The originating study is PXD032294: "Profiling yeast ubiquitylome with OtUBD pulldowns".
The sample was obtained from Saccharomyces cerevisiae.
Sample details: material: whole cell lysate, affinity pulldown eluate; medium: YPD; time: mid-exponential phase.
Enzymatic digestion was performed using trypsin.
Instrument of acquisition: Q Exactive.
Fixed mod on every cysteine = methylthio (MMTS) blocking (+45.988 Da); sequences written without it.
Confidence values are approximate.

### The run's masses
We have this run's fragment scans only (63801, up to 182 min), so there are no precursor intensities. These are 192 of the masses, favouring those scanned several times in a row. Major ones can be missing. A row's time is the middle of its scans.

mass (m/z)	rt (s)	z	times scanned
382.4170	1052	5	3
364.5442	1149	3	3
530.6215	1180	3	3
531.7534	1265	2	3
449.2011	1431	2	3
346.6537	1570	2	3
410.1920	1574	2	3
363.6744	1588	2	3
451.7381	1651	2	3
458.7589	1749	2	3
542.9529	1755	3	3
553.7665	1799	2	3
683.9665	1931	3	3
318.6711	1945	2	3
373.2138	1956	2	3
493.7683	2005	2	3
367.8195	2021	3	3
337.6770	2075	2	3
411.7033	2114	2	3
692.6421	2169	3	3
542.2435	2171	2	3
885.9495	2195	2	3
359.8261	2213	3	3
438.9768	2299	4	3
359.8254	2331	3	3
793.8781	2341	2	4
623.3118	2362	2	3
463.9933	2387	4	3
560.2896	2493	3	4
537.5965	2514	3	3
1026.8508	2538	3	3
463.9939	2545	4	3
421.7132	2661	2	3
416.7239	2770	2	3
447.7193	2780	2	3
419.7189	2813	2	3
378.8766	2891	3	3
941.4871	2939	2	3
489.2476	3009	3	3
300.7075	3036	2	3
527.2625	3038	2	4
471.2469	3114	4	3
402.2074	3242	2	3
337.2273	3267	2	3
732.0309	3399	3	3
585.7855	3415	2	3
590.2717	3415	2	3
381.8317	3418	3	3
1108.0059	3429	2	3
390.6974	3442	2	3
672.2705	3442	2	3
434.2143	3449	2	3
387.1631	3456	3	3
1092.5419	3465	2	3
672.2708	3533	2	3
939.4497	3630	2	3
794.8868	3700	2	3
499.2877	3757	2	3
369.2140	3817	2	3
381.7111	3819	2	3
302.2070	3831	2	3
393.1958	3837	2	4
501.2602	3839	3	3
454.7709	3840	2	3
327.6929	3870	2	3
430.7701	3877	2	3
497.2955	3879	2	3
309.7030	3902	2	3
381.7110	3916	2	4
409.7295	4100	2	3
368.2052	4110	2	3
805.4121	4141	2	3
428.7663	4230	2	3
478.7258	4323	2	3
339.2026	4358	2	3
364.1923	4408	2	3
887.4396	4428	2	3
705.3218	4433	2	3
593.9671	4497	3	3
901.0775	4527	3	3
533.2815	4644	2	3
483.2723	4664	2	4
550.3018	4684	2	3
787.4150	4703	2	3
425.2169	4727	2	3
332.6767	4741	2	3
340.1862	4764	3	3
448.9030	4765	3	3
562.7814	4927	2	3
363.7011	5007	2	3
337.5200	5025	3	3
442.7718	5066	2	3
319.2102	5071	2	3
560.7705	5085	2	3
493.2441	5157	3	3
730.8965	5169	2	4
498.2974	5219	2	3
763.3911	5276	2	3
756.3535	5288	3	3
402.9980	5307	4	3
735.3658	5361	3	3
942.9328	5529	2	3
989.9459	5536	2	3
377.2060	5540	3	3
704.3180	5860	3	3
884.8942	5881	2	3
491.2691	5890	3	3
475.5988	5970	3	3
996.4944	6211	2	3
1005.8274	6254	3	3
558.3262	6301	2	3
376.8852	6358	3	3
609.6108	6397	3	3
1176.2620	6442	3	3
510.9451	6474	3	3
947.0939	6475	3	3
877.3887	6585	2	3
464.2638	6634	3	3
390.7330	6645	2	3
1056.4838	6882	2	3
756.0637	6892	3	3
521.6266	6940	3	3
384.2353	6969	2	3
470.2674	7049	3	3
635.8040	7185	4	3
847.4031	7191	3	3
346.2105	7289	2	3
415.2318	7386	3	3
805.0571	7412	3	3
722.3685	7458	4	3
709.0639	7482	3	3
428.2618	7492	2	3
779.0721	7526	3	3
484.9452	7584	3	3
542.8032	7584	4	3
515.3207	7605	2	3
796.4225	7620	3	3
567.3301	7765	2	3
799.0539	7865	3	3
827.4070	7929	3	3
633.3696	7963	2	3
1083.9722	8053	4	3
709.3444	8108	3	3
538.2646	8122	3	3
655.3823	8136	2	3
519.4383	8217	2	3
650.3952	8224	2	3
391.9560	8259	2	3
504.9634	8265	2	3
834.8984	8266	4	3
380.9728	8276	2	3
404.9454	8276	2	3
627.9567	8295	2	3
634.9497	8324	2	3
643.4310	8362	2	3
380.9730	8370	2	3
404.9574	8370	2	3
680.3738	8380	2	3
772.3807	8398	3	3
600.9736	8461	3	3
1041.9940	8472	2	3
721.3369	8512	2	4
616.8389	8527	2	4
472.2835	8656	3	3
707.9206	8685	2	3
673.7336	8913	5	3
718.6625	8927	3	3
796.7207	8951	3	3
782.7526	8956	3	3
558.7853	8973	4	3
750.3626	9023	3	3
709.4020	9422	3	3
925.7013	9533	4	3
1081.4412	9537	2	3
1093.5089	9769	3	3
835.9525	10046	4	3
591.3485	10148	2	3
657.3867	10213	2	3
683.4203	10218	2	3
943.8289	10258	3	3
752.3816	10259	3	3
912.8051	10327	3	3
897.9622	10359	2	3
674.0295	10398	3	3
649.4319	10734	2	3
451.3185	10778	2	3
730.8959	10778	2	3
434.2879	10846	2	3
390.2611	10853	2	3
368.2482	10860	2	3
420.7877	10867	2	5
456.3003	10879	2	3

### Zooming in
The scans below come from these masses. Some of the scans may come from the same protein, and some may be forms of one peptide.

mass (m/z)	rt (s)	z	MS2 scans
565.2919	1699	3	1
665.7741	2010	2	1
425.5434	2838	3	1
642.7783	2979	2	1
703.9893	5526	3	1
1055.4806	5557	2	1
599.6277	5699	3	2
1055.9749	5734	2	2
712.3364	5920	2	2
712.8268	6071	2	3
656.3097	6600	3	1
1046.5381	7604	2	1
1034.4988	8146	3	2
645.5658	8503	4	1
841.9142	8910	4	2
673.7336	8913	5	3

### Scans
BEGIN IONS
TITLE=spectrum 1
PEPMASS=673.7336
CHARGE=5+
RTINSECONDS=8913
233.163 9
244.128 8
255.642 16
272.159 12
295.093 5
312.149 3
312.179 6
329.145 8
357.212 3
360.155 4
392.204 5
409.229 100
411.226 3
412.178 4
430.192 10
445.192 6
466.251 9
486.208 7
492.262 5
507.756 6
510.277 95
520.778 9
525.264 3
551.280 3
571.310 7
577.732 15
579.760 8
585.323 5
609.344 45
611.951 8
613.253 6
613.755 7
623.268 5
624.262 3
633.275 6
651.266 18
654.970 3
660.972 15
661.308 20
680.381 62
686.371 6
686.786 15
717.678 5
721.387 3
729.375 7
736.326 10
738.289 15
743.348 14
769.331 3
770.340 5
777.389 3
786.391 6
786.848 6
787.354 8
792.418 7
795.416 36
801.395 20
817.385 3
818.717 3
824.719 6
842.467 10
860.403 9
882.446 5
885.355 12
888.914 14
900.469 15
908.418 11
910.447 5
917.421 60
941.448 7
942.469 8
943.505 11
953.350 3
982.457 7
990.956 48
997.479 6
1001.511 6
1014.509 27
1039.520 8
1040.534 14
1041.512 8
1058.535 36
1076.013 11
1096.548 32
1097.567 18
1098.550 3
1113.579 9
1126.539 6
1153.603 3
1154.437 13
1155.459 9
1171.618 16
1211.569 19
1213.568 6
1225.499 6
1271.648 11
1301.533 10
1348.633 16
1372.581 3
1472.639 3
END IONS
Suggested sequence: NVDTIDKLDVTGLFGGSFHHDGPFDAVTPHR
Assignment confidence: very strong, 99%
Assignments:
internal DK	244.128
y4²⁺	255.642
internal TGL	272.159
y2	312.179
b3	329.145
internal IDK	357.212
internal PFD	360.155
y3-NH3	392.204
y3	409.229
b4-H2O	412.178
b4	430.192
internal DTID	445.192
y4-H2O	492.262
b9²⁺	507.756
y4	510.277
b5-H2O	525.264
y5	609.344
y17³⁺	611.951
y18³⁺	660.972
y18³⁺ isotope	661.308
y6	680.381
y20³⁺	717.678
y13²⁺	743.348
y7-H2O	777.389
b7	786.391
y7	795.416
y15²⁺	860.403
b8-NH3	882.446
y16²⁺	888.914
y17-H2O²⁺	908.418
y17²⁺	917.421
y26³⁺	941.448
y8	942.469
y18-NH3²⁺	982.457
y18²⁺	990.956
b9-NH3	997.479
b9	1014.509
y9	1039.520
y20²⁺	1076.013
y10	1096.548
b10	1113.579
y21²⁺	1126.539
y11	1211.569
b12	1271.648
y12	1348.633

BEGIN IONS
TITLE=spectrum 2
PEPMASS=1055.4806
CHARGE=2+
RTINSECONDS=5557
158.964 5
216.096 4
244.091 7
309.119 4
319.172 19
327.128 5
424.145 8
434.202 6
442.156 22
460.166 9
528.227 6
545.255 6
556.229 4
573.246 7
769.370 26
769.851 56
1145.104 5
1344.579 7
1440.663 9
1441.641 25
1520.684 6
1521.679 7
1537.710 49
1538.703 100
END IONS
Suggested sequence: ENTDLPPSYEEITSTNGSR
Assignment confidence: strong, 90%
Assignments:
a2	216.096
b2	244.091
y3	319.172
b3-H2O	327.128
b4-H2O	442.156
b4	460.166
a5	545.255
b5-NH3	556.229
b5	573.246
y14²⁺	769.370
y13	1440.663
y14-NH3	1520.684
y14-NH3 isotope	1521.679
y14	1537.710

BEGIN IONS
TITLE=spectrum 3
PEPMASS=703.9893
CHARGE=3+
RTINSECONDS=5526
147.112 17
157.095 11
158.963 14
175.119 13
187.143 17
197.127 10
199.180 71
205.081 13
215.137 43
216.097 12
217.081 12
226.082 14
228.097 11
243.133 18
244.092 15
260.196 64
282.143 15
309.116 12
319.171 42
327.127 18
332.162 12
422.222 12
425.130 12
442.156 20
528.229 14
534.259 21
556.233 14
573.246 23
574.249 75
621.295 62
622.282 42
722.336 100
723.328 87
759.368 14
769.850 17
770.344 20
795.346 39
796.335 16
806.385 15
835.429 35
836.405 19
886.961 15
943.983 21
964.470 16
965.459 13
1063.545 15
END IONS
Same neutral mass as scan 2, at another charge. Shared peaks include that scan's b2, b5 and y3.
Suggested sequence: ENTDLPPSYEEITSTNGSR
Assignment confidence: very strong, 99%
Assignments:
y1	175.119
a2	216.097
b2-H2O	226.082
b2	244.092
internal PPS	282.143
y3	319.171
b3-H2O	327.127
b4-H2O	442.156
y5	534.259
b5-NH3	556.233
b5	573.246
internal PPSYE	574.249
y6	621.295
y7	722.336
y8	835.429
y9	964.470

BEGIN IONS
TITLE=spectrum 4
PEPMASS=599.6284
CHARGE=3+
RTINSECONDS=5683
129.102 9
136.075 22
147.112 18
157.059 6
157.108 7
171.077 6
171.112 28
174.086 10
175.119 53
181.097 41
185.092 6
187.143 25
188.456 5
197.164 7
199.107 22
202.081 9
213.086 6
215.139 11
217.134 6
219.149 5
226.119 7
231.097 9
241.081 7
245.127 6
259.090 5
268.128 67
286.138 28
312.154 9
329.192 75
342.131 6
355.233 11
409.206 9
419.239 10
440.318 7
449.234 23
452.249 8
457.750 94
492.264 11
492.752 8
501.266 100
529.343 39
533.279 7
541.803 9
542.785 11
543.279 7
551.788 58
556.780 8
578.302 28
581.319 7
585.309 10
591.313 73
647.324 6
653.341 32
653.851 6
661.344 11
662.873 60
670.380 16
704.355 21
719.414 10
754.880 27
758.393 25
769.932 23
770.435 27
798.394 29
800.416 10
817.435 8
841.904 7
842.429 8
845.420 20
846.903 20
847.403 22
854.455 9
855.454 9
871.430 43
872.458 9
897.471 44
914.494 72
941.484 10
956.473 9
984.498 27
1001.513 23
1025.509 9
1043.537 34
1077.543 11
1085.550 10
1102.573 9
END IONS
Suggested sequence: NSSTSSRPFSVNNPFR
Assignment confidence: strong, 90%
Assignments:
y1-H2O	157.108
a2	174.086
y1	175.119
b2	202.081
y3	419.239
y4	533.279
y5	647.324
y12²⁺	704.355
y13²⁺	754.880
y14²⁺	798.394
y15²⁺	841.904
y9	1077.543

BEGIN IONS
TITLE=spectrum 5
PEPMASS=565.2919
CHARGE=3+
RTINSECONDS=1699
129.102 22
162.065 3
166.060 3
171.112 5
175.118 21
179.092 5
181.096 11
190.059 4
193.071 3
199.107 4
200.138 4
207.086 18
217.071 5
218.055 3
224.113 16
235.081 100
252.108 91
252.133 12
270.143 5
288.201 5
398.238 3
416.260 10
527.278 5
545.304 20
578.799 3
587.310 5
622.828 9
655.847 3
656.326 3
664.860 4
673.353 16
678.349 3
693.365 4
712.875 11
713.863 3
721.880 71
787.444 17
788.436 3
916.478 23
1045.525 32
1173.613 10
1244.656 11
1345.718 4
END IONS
Suggested sequence: NHPTAKEEK[+114.0429]EQLR
Assignment confidence: strong, 90%
Assignments:
internal PT-CO	171.112
y1	175.118
internal PT-H2O	181.096
internal PT	199.107
internal AK	200.138
a2	224.113
b2-NH3	235.081
b2	252.108
internal PTA-H2O	252.133
internal PTA	270.143
y2	288.201
internal PTAK	398.238
y3	416.260
y12³⁺	527.278
y4	545.304
y8-NH3²⁺	578.799
y8²⁺	587.310
y9²⁺	622.828
internal PTAKEE	656.326
y10²⁺	673.353
y11-H2O²⁺	712.875
y11²⁺	721.880
y5	787.444
y6	916.478
y7	1045.525
y8	1173.613
y9	1244.656
y10	1345.718

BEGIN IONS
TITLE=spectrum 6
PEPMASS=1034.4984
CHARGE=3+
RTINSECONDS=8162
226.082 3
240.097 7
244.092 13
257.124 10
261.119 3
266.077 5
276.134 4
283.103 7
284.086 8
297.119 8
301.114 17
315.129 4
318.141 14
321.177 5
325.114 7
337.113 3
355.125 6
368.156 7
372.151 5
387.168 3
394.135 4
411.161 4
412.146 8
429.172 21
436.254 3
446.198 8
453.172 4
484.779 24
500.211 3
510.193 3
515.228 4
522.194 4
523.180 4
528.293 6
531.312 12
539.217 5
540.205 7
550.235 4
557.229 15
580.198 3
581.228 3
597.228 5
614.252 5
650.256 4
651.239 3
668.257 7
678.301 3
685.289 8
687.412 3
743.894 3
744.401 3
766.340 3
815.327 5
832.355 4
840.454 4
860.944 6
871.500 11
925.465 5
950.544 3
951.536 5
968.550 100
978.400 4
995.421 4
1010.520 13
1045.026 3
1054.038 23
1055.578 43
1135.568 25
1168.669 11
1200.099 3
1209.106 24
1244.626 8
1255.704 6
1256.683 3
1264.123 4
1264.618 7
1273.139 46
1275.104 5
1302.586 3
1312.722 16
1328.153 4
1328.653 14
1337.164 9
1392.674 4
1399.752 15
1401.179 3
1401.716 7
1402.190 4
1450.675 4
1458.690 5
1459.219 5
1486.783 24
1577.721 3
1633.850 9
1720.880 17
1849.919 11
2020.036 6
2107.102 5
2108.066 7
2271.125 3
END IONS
Suggested sequence: NADQQGAFYSGLESFSSGSLSPPSRPLSSK
Assignment confidence: very strong, 99%
Assignments:
internal DQ	244.092
internal QQ	257.124
internal GAF	276.134
b3-H2O	283.103
b3-NH3	284.086
b3	301.114
internal ADQ	315.129
y3	321.177
internal DQQ	372.151
b4-H2O	411.161
b4-NH3	412.146
b4	429.172
y8²⁺	436.254
y9²⁺	484.779
y10²⁺	528.293
y5	531.312
b5-H2O	539.217
b5-NH3	540.205
b5	557.229
b6-NH3	597.228
b6	614.252
b7-NH3	668.257
b7	685.289
y6	687.412
y15²⁺	743.894
y15²⁺ isotope	744.401
b8-NH3	815.327
b8	832.355
y17²⁺	860.944
y8	871.500
y18²⁺	925.465
y9-H2O	950.544
y9-NH3	951.536
y9	968.550
b9-NH3	978.400
b9	995.421
y20²⁺	1010.520
y21-H2O²⁺	1045.026
y21²⁺	1054.038
y10	1055.578
y22²⁺	1135.568
y11	1168.669
y23-H2O²⁺	1200.099
y23²⁺	1209.106
y24²⁺	1244.626
y12	1255.704
y25-H2O²⁺	1264.123
y25-NH3²⁺	1264.618
y25²⁺	1273.139
y13	1312.722
y26-H2O²⁺	1328.153
y26-NH3²⁺	1328.653
y26²⁺	1337.164
y27-NH3²⁺	1392.674
y14	1399.752
y27²⁺	1401.179
y28²⁺	1458.690
y15	1486.783
y16	1633.850
y17	1720.880
y18	1849.919
y20	2020.036

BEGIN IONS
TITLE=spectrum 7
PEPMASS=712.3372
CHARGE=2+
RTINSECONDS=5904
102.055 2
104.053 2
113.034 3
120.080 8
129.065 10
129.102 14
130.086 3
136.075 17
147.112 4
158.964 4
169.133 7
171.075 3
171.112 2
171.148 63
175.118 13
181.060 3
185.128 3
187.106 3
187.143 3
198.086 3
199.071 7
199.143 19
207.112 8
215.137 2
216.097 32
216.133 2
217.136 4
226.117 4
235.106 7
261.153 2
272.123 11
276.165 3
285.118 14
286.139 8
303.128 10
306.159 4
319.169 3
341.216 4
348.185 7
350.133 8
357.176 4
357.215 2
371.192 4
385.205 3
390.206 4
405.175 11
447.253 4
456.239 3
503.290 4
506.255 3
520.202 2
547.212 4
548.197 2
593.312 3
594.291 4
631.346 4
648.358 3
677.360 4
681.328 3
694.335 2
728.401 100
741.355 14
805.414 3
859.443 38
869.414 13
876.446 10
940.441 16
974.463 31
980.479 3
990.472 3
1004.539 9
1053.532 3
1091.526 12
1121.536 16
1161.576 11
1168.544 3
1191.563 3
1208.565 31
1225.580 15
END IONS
Suggested sequence: TNSFDMPQLNTR
Assignment confidence: very strong, 99%
Assignments:
imm M	104.053
imm F	120.080
y1	175.118
b2-H2O	198.086
b2-NH3	199.071
internal SF-CO	207.112
b2	216.097
internal PQ	226.117
internal SF	235.106
y2	276.165
b3-H2O	285.118
b3	303.128
internal SFD	350.133
y3	390.206
y4	503.290
b5-H2O	547.212
b5-NH3	548.197
y5	631.346
y6	728.401
y7	859.443
y8	974.463
y9	1121.536
y10	1208.565

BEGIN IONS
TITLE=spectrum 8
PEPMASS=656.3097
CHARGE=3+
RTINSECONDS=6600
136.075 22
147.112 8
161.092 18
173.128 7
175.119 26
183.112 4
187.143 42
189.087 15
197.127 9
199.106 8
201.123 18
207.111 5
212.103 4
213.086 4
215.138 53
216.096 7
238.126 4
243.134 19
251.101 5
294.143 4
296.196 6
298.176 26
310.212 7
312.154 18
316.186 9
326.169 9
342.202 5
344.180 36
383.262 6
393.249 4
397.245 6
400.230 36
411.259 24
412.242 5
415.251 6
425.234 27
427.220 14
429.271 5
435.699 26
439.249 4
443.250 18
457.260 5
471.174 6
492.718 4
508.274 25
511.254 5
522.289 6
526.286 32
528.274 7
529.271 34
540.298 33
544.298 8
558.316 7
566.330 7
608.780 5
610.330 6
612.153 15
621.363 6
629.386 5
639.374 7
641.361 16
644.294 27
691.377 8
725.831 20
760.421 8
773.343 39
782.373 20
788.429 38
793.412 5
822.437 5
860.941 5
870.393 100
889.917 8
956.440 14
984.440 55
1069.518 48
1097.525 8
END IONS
Suggested sequence: no reliable match

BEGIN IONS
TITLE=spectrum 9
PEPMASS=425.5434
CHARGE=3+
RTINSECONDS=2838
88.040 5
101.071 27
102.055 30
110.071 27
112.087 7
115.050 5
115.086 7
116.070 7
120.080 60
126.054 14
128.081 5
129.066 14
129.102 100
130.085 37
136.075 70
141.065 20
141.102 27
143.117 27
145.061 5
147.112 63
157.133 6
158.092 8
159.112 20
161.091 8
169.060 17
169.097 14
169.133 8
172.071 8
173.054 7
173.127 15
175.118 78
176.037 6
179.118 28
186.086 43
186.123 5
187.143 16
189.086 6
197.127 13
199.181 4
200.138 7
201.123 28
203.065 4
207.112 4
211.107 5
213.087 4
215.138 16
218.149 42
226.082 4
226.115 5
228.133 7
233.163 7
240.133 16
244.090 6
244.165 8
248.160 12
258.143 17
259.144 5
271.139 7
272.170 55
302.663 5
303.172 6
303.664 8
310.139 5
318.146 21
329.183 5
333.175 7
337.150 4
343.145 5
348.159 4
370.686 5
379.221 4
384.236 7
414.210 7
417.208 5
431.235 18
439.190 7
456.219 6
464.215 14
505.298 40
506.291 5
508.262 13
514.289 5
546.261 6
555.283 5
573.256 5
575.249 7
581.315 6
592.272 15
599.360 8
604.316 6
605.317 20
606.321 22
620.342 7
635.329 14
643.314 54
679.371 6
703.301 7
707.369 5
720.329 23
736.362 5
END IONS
Suggested sequence: ANVGNVQQMDAK
Assignment confidence: very strong, 99%
Assignments:
imm D	88.040
imm Q	101.071
y1-H2O	129.102
y1-NH3	130.085
y1	147.112
a2	158.092
b2-NH3	169.060
b2	186.086
y2-H2O	200.138
y2-NH3	201.123
y2	218.149
internal NVG	271.139
y3	333.175
b5-NH3	439.190
b5	456.219
y4	464.215
b6	555.283
y5-NH3	575.249
y5	592.272
y6-NH3	703.301
y6	720.329

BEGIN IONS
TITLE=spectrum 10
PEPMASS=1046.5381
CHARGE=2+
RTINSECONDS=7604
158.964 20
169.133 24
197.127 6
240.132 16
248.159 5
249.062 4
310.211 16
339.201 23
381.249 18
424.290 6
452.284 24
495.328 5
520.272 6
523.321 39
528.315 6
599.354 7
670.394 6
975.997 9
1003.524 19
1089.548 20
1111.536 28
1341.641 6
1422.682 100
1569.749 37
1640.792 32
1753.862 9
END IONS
Suggested sequence: AAPVLAFPVDGPNSTIGGASTK plus a sodium ion in place of a proton (+21.982 Da), site not determined
Assignment confidence: weak, 40%
Assignments:
internal PV-CO	169.133
internal PV	197.127
b3	240.132
y2	248.159
internal PVL	310.211
b4	339.201
internal APVL	381.249
a5	424.290
b5	452.284
a6	495.328
y6	520.272
b6	523.321
internal PVLAF	528.315
b7	670.394
b10	1003.524
y12	1089.548
b14-NH3	1341.641
y15	1422.682
y16	1569.749
y17	1640.792
y18	1753.862

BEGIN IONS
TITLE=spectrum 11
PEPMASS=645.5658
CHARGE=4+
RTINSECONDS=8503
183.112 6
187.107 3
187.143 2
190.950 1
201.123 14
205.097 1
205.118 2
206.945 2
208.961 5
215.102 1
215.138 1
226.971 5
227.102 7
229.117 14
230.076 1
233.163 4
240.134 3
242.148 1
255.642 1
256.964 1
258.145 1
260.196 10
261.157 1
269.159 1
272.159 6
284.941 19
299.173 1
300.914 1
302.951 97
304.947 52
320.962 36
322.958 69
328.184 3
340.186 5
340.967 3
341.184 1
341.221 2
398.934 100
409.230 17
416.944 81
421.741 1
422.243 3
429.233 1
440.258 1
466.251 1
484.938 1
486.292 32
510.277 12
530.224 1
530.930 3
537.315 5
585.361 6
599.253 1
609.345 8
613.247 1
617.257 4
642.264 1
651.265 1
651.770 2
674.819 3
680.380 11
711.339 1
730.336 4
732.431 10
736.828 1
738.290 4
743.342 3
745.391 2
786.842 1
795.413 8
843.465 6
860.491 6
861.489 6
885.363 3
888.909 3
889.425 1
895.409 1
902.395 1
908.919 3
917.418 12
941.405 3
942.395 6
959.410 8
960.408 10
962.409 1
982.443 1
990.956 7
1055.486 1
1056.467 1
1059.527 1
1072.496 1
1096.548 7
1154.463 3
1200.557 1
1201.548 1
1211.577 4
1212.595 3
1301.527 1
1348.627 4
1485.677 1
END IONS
Against scan 1, this peptide measures about 785.40 Da lighter. The peaks in common include scan 1's y7, y10, y11, y12, y13²⁺, y16²⁺, y17²⁺ and y18²⁺. Shifted by that mass: that scan's b9 to 229.117 (b2 here), b10 to 328.184 (b3 here).
Suggested sequence: LDVTGLFGGSFHHDGPFDAVTPHR
Assignment confidence: very strong, 99%
Assignments:
a2	201.123
y3²⁺	205.118
b2	229.117
y4²⁺	255.642
b3	328.184
y3	409.230
b4	429.233
y4	510.277
y5	609.345
y12²⁺	674.819
y6	680.380
y13²⁺	743.342
y7	795.413
y16²⁺	888.909
y17-NH3²⁺	908.919
y17²⁺	917.418
y18-NH3²⁺	982.443
y18²⁺	990.956
y10	1096.548
y11	1211.577
y12	1348.627
y13	1485.677

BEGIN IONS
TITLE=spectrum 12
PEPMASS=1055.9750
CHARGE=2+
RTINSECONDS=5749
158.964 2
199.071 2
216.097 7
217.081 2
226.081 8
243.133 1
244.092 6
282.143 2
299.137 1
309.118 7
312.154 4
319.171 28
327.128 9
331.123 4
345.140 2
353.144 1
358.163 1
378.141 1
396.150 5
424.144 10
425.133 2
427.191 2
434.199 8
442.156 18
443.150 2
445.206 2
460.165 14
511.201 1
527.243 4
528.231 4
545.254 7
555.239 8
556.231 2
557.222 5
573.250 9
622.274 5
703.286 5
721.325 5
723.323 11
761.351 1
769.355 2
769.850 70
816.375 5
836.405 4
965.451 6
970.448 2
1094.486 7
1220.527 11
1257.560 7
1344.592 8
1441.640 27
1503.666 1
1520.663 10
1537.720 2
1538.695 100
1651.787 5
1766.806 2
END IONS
Compared with scan 2, the neutral mass is about 0.99 Da heavier. Recurring here: scan 2's b2, b4, b5 and y3. Moved by the same mass, divided by the ion's charge: that scan's y13 to 1441.640, y14 to 1538.695, y14²⁺ to 769.850.
Suggested sequence: ENTDLPPSYEEITSTN[+0.9840]GSR
Assignment confidence: very strong, 99%
Assignments:
internal TD-H2O	199.071
a2	216.097
internal TD	217.081
b2-H2O	226.081
internal EI	243.133
b2	244.092
internal PPS	282.143
y3	319.171
b3-H2O	327.128
internal NTD	331.123
b3	345.140
y4	434.199
b4-H2O	442.156
internal PPSY	445.206
b4	460.165
a5	545.254
b5-H2O	555.239
b5	573.250
y6	622.274
y13²⁺	721.325
y7	723.323
y14²⁺	769.850
y8	836.405
y9	965.451
y10	1094.486
y11	1257.560
y12	1344.592
y13	1441.640
y14	1538.695
y15	1651.787
y16	1766.806

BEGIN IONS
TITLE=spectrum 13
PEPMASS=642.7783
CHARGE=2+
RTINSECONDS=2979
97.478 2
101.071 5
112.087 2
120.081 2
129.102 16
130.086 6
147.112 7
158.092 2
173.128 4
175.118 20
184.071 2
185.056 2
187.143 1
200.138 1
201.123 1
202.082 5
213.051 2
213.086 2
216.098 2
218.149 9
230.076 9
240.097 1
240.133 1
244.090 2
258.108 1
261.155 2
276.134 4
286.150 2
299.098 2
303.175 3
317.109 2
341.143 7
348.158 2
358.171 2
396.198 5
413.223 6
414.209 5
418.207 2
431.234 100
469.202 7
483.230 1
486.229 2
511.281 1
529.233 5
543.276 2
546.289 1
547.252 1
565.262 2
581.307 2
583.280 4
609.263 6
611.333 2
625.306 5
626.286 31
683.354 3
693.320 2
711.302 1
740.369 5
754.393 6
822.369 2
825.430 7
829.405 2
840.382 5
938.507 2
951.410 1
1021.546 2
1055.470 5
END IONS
Suggested sequence: NDSQFQEW[+31.9898]AK
Assignment confidence: strong, 90%
Assignments:
imm Q	101.071
imm F	120.081
y1-H2O	129.102
y1-NH3	130.086
y1	147.112
y2-H2O	200.138
y2-NH3	201.123
a2	202.082
b2-NH3	213.051
y2	218.149
b2	230.076
b3-H2O	299.098
b3	317.109
y3-H2O	418.207
y4-H2O	547.252
y4	565.262
y5	693.320
y6-H2O	822.369
y6	840.382
y7-NH3	951.410
y8	1055.470

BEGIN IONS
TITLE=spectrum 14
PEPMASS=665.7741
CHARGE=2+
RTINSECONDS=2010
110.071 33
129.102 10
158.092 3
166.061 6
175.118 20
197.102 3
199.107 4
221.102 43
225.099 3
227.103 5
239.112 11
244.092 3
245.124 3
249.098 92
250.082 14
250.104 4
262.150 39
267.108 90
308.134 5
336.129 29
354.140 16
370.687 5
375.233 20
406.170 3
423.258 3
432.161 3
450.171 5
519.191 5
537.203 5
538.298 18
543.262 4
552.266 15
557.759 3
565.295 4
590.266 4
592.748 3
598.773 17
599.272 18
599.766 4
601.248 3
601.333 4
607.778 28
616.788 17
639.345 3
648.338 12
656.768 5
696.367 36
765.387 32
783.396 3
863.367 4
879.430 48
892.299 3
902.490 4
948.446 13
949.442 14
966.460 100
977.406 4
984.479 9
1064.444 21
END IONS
Suggested sequence: EHSNS[+79.9663]GTYISR
Assignment confidence: very strong, 99%
Assignments:
imm H	110.071
y1-NH3	158.092
y1	175.118
internal HS-CO	197.102
internal HS	225.099
a2	239.112
y2-NH3	245.124
b2-H2O	249.098
y2	262.150
b2	267.108
b3-H2O	336.129
b3	354.140
y3	375.233
b4-H2O	450.171
b5-H3PO4	537.203
y4	538.298
y10-H3PO4²⁺	552.266
y10²⁺	601.248
prec-H3PO4²⁺	616.788
y5	639.345
prec-H2O²⁺	656.768
y6	696.367
y7-H3PO4	765.387
y7	863.367
y8-H3PO4	879.430
y9-H3PO4	966.460
y8	977.406
y9	1064.444

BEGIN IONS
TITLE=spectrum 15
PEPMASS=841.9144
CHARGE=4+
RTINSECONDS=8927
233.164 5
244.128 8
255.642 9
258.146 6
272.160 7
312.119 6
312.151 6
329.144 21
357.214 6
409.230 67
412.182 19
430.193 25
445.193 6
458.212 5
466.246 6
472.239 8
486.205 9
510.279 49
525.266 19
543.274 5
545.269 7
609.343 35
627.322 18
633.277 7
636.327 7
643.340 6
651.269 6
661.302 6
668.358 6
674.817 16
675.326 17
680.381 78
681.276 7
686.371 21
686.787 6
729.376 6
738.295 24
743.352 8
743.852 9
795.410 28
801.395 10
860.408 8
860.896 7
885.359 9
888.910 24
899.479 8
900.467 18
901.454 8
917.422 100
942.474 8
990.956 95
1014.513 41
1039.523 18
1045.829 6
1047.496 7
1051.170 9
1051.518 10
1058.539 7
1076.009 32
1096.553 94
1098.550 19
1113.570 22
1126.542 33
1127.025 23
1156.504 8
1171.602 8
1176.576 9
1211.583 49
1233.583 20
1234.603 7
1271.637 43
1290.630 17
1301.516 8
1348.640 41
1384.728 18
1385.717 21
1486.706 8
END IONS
The same neutral mass as scan 1, in a different charge state and at about the same time. Recurring here: scan 1's y12, y13²⁺, y15²⁺, y16²⁺, y17²⁺, y18²⁺, y20²⁺ and y21²⁺.
Suggested sequence: NVDTIDKLDVTGLFGGSFHHDGPFDAVTPHR
Assignment confidence: very strong, 99%
Assignments:
internal DK	244.128
y4²⁺	255.642
internal VTG	258.146
internal TGL	272.160
b3-NH3	312.119
b3	329.144
internal IDK	357.214
y3	409.230
b4-H2O	412.182
b4	430.193
internal DTID	445.193
internal DKLD	472.239
y4	510.279
b5-H2O	525.266
b5	543.274
y5	609.343
b12-H2O²⁺	627.322
b12²⁺	636.327
y12²⁺	674.817
y6	680.381
y13²⁺	743.352
y13²⁺ isotope	743.852
y7	795.410
y15²⁺	860.408
y16²⁺	888.910
b8	899.479
y17²⁺	917.422
y8	942.474
y18²⁺	990.956
b9	1014.513
y9	1039.523
y19²⁺	1047.496
y29³⁺	1051.170
y20²⁺	1076.009
y10	1096.553
b10	1113.570
y21²⁺	1126.542
y11	1211.583
y23²⁺	1233.583
b12	1271.637
y12	1348.640
b13	1384.728

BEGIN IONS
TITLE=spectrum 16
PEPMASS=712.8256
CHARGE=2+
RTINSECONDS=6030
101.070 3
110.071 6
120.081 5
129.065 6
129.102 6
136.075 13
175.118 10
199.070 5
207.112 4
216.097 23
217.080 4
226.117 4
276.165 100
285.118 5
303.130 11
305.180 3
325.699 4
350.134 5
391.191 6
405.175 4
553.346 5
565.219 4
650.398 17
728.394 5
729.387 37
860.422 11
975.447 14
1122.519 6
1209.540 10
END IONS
Compared with scan 7, the neutral mass is about 0.98 Da heavier. Recurring here: scan 7's b2, b3, y1 and y2. Moved by the same mass: that scan's y3 to 391.191, y6 to 729.387, y7 to 860.422, y8 to 975.447, y9 to 1122.519.
Suggested sequence: TNSFDMPQLN[+0.9840]TR
Assignment confidence: very strong, 99%
Assignments:
imm Q	101.070
imm F	120.081
y1	175.118
b2-NH3	199.070
b2	216.097
internal N[+0.9840]T	217.080
internal PQ	226.117
y2	276.165
b3-H2O	285.118
b3	303.130
internal SFD	350.134
y3	391.191
b5	565.219
y6	729.387
y7	860.422
y8	975.447
y9	1122.519
y10	1209.540

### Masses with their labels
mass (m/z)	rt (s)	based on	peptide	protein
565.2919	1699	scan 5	NHPTAKEEK[+114.0429]EQLR	PAL1
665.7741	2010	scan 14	EHSNS[+79.9663]GTYISR	PAL1
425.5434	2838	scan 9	ANVGNVQQMDAK	PAL1
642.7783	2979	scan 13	NDSQFQEW[+31.9898]AK	PAL1
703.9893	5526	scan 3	ENTDLPPSYEEITSTNGSR	PAL1
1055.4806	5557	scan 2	ENTDLPPSYEEITSTNGSR	PAL1
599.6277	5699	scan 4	NSSTSSRPFSVNNPFR	PAL1
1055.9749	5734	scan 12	ENTDLPPSYEEITSTN[+0.9840]GSR	PAL1
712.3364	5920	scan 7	TNSFDMPQLNTR	PAL1
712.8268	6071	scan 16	TNSFDMPQLN[+0.9840]TR	PAL1
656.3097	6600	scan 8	not assigned	-
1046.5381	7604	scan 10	AAPVLAFPVDGPNSTIGGASTK with a sodium ion in place of a proton (+21.982 Da); the site is not settled (only a guess)	PAL1, if the peptide is right
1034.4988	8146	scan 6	NADQQGAFYSGLESFSSGSLSPPSRPLSSK	PAL1
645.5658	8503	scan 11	LDVTGLFGGSFHHDGPFDAVTPHR	PAL1
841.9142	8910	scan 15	NVDTIDKLDVTGLFGGSFHHDGPFDAVTPHR	PAL1
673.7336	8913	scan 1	NVDTIDKLDVTGLFGGSFHHDGPFDAVTPHR	PAL1

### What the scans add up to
- Scans 1, 2, 3, 4, 5, 6, 7, 9, 11, 12, 13, 14, 15 and 16: 10 peptides of Protein PAL1 (PAL1, Q05518). These scans cover residues 5-20, 33-42, 47-58, 76-105, 130-142, 159-177, 193-203, 234-264 and 329-340 of its 499 residues. Scan 10 may belong here too.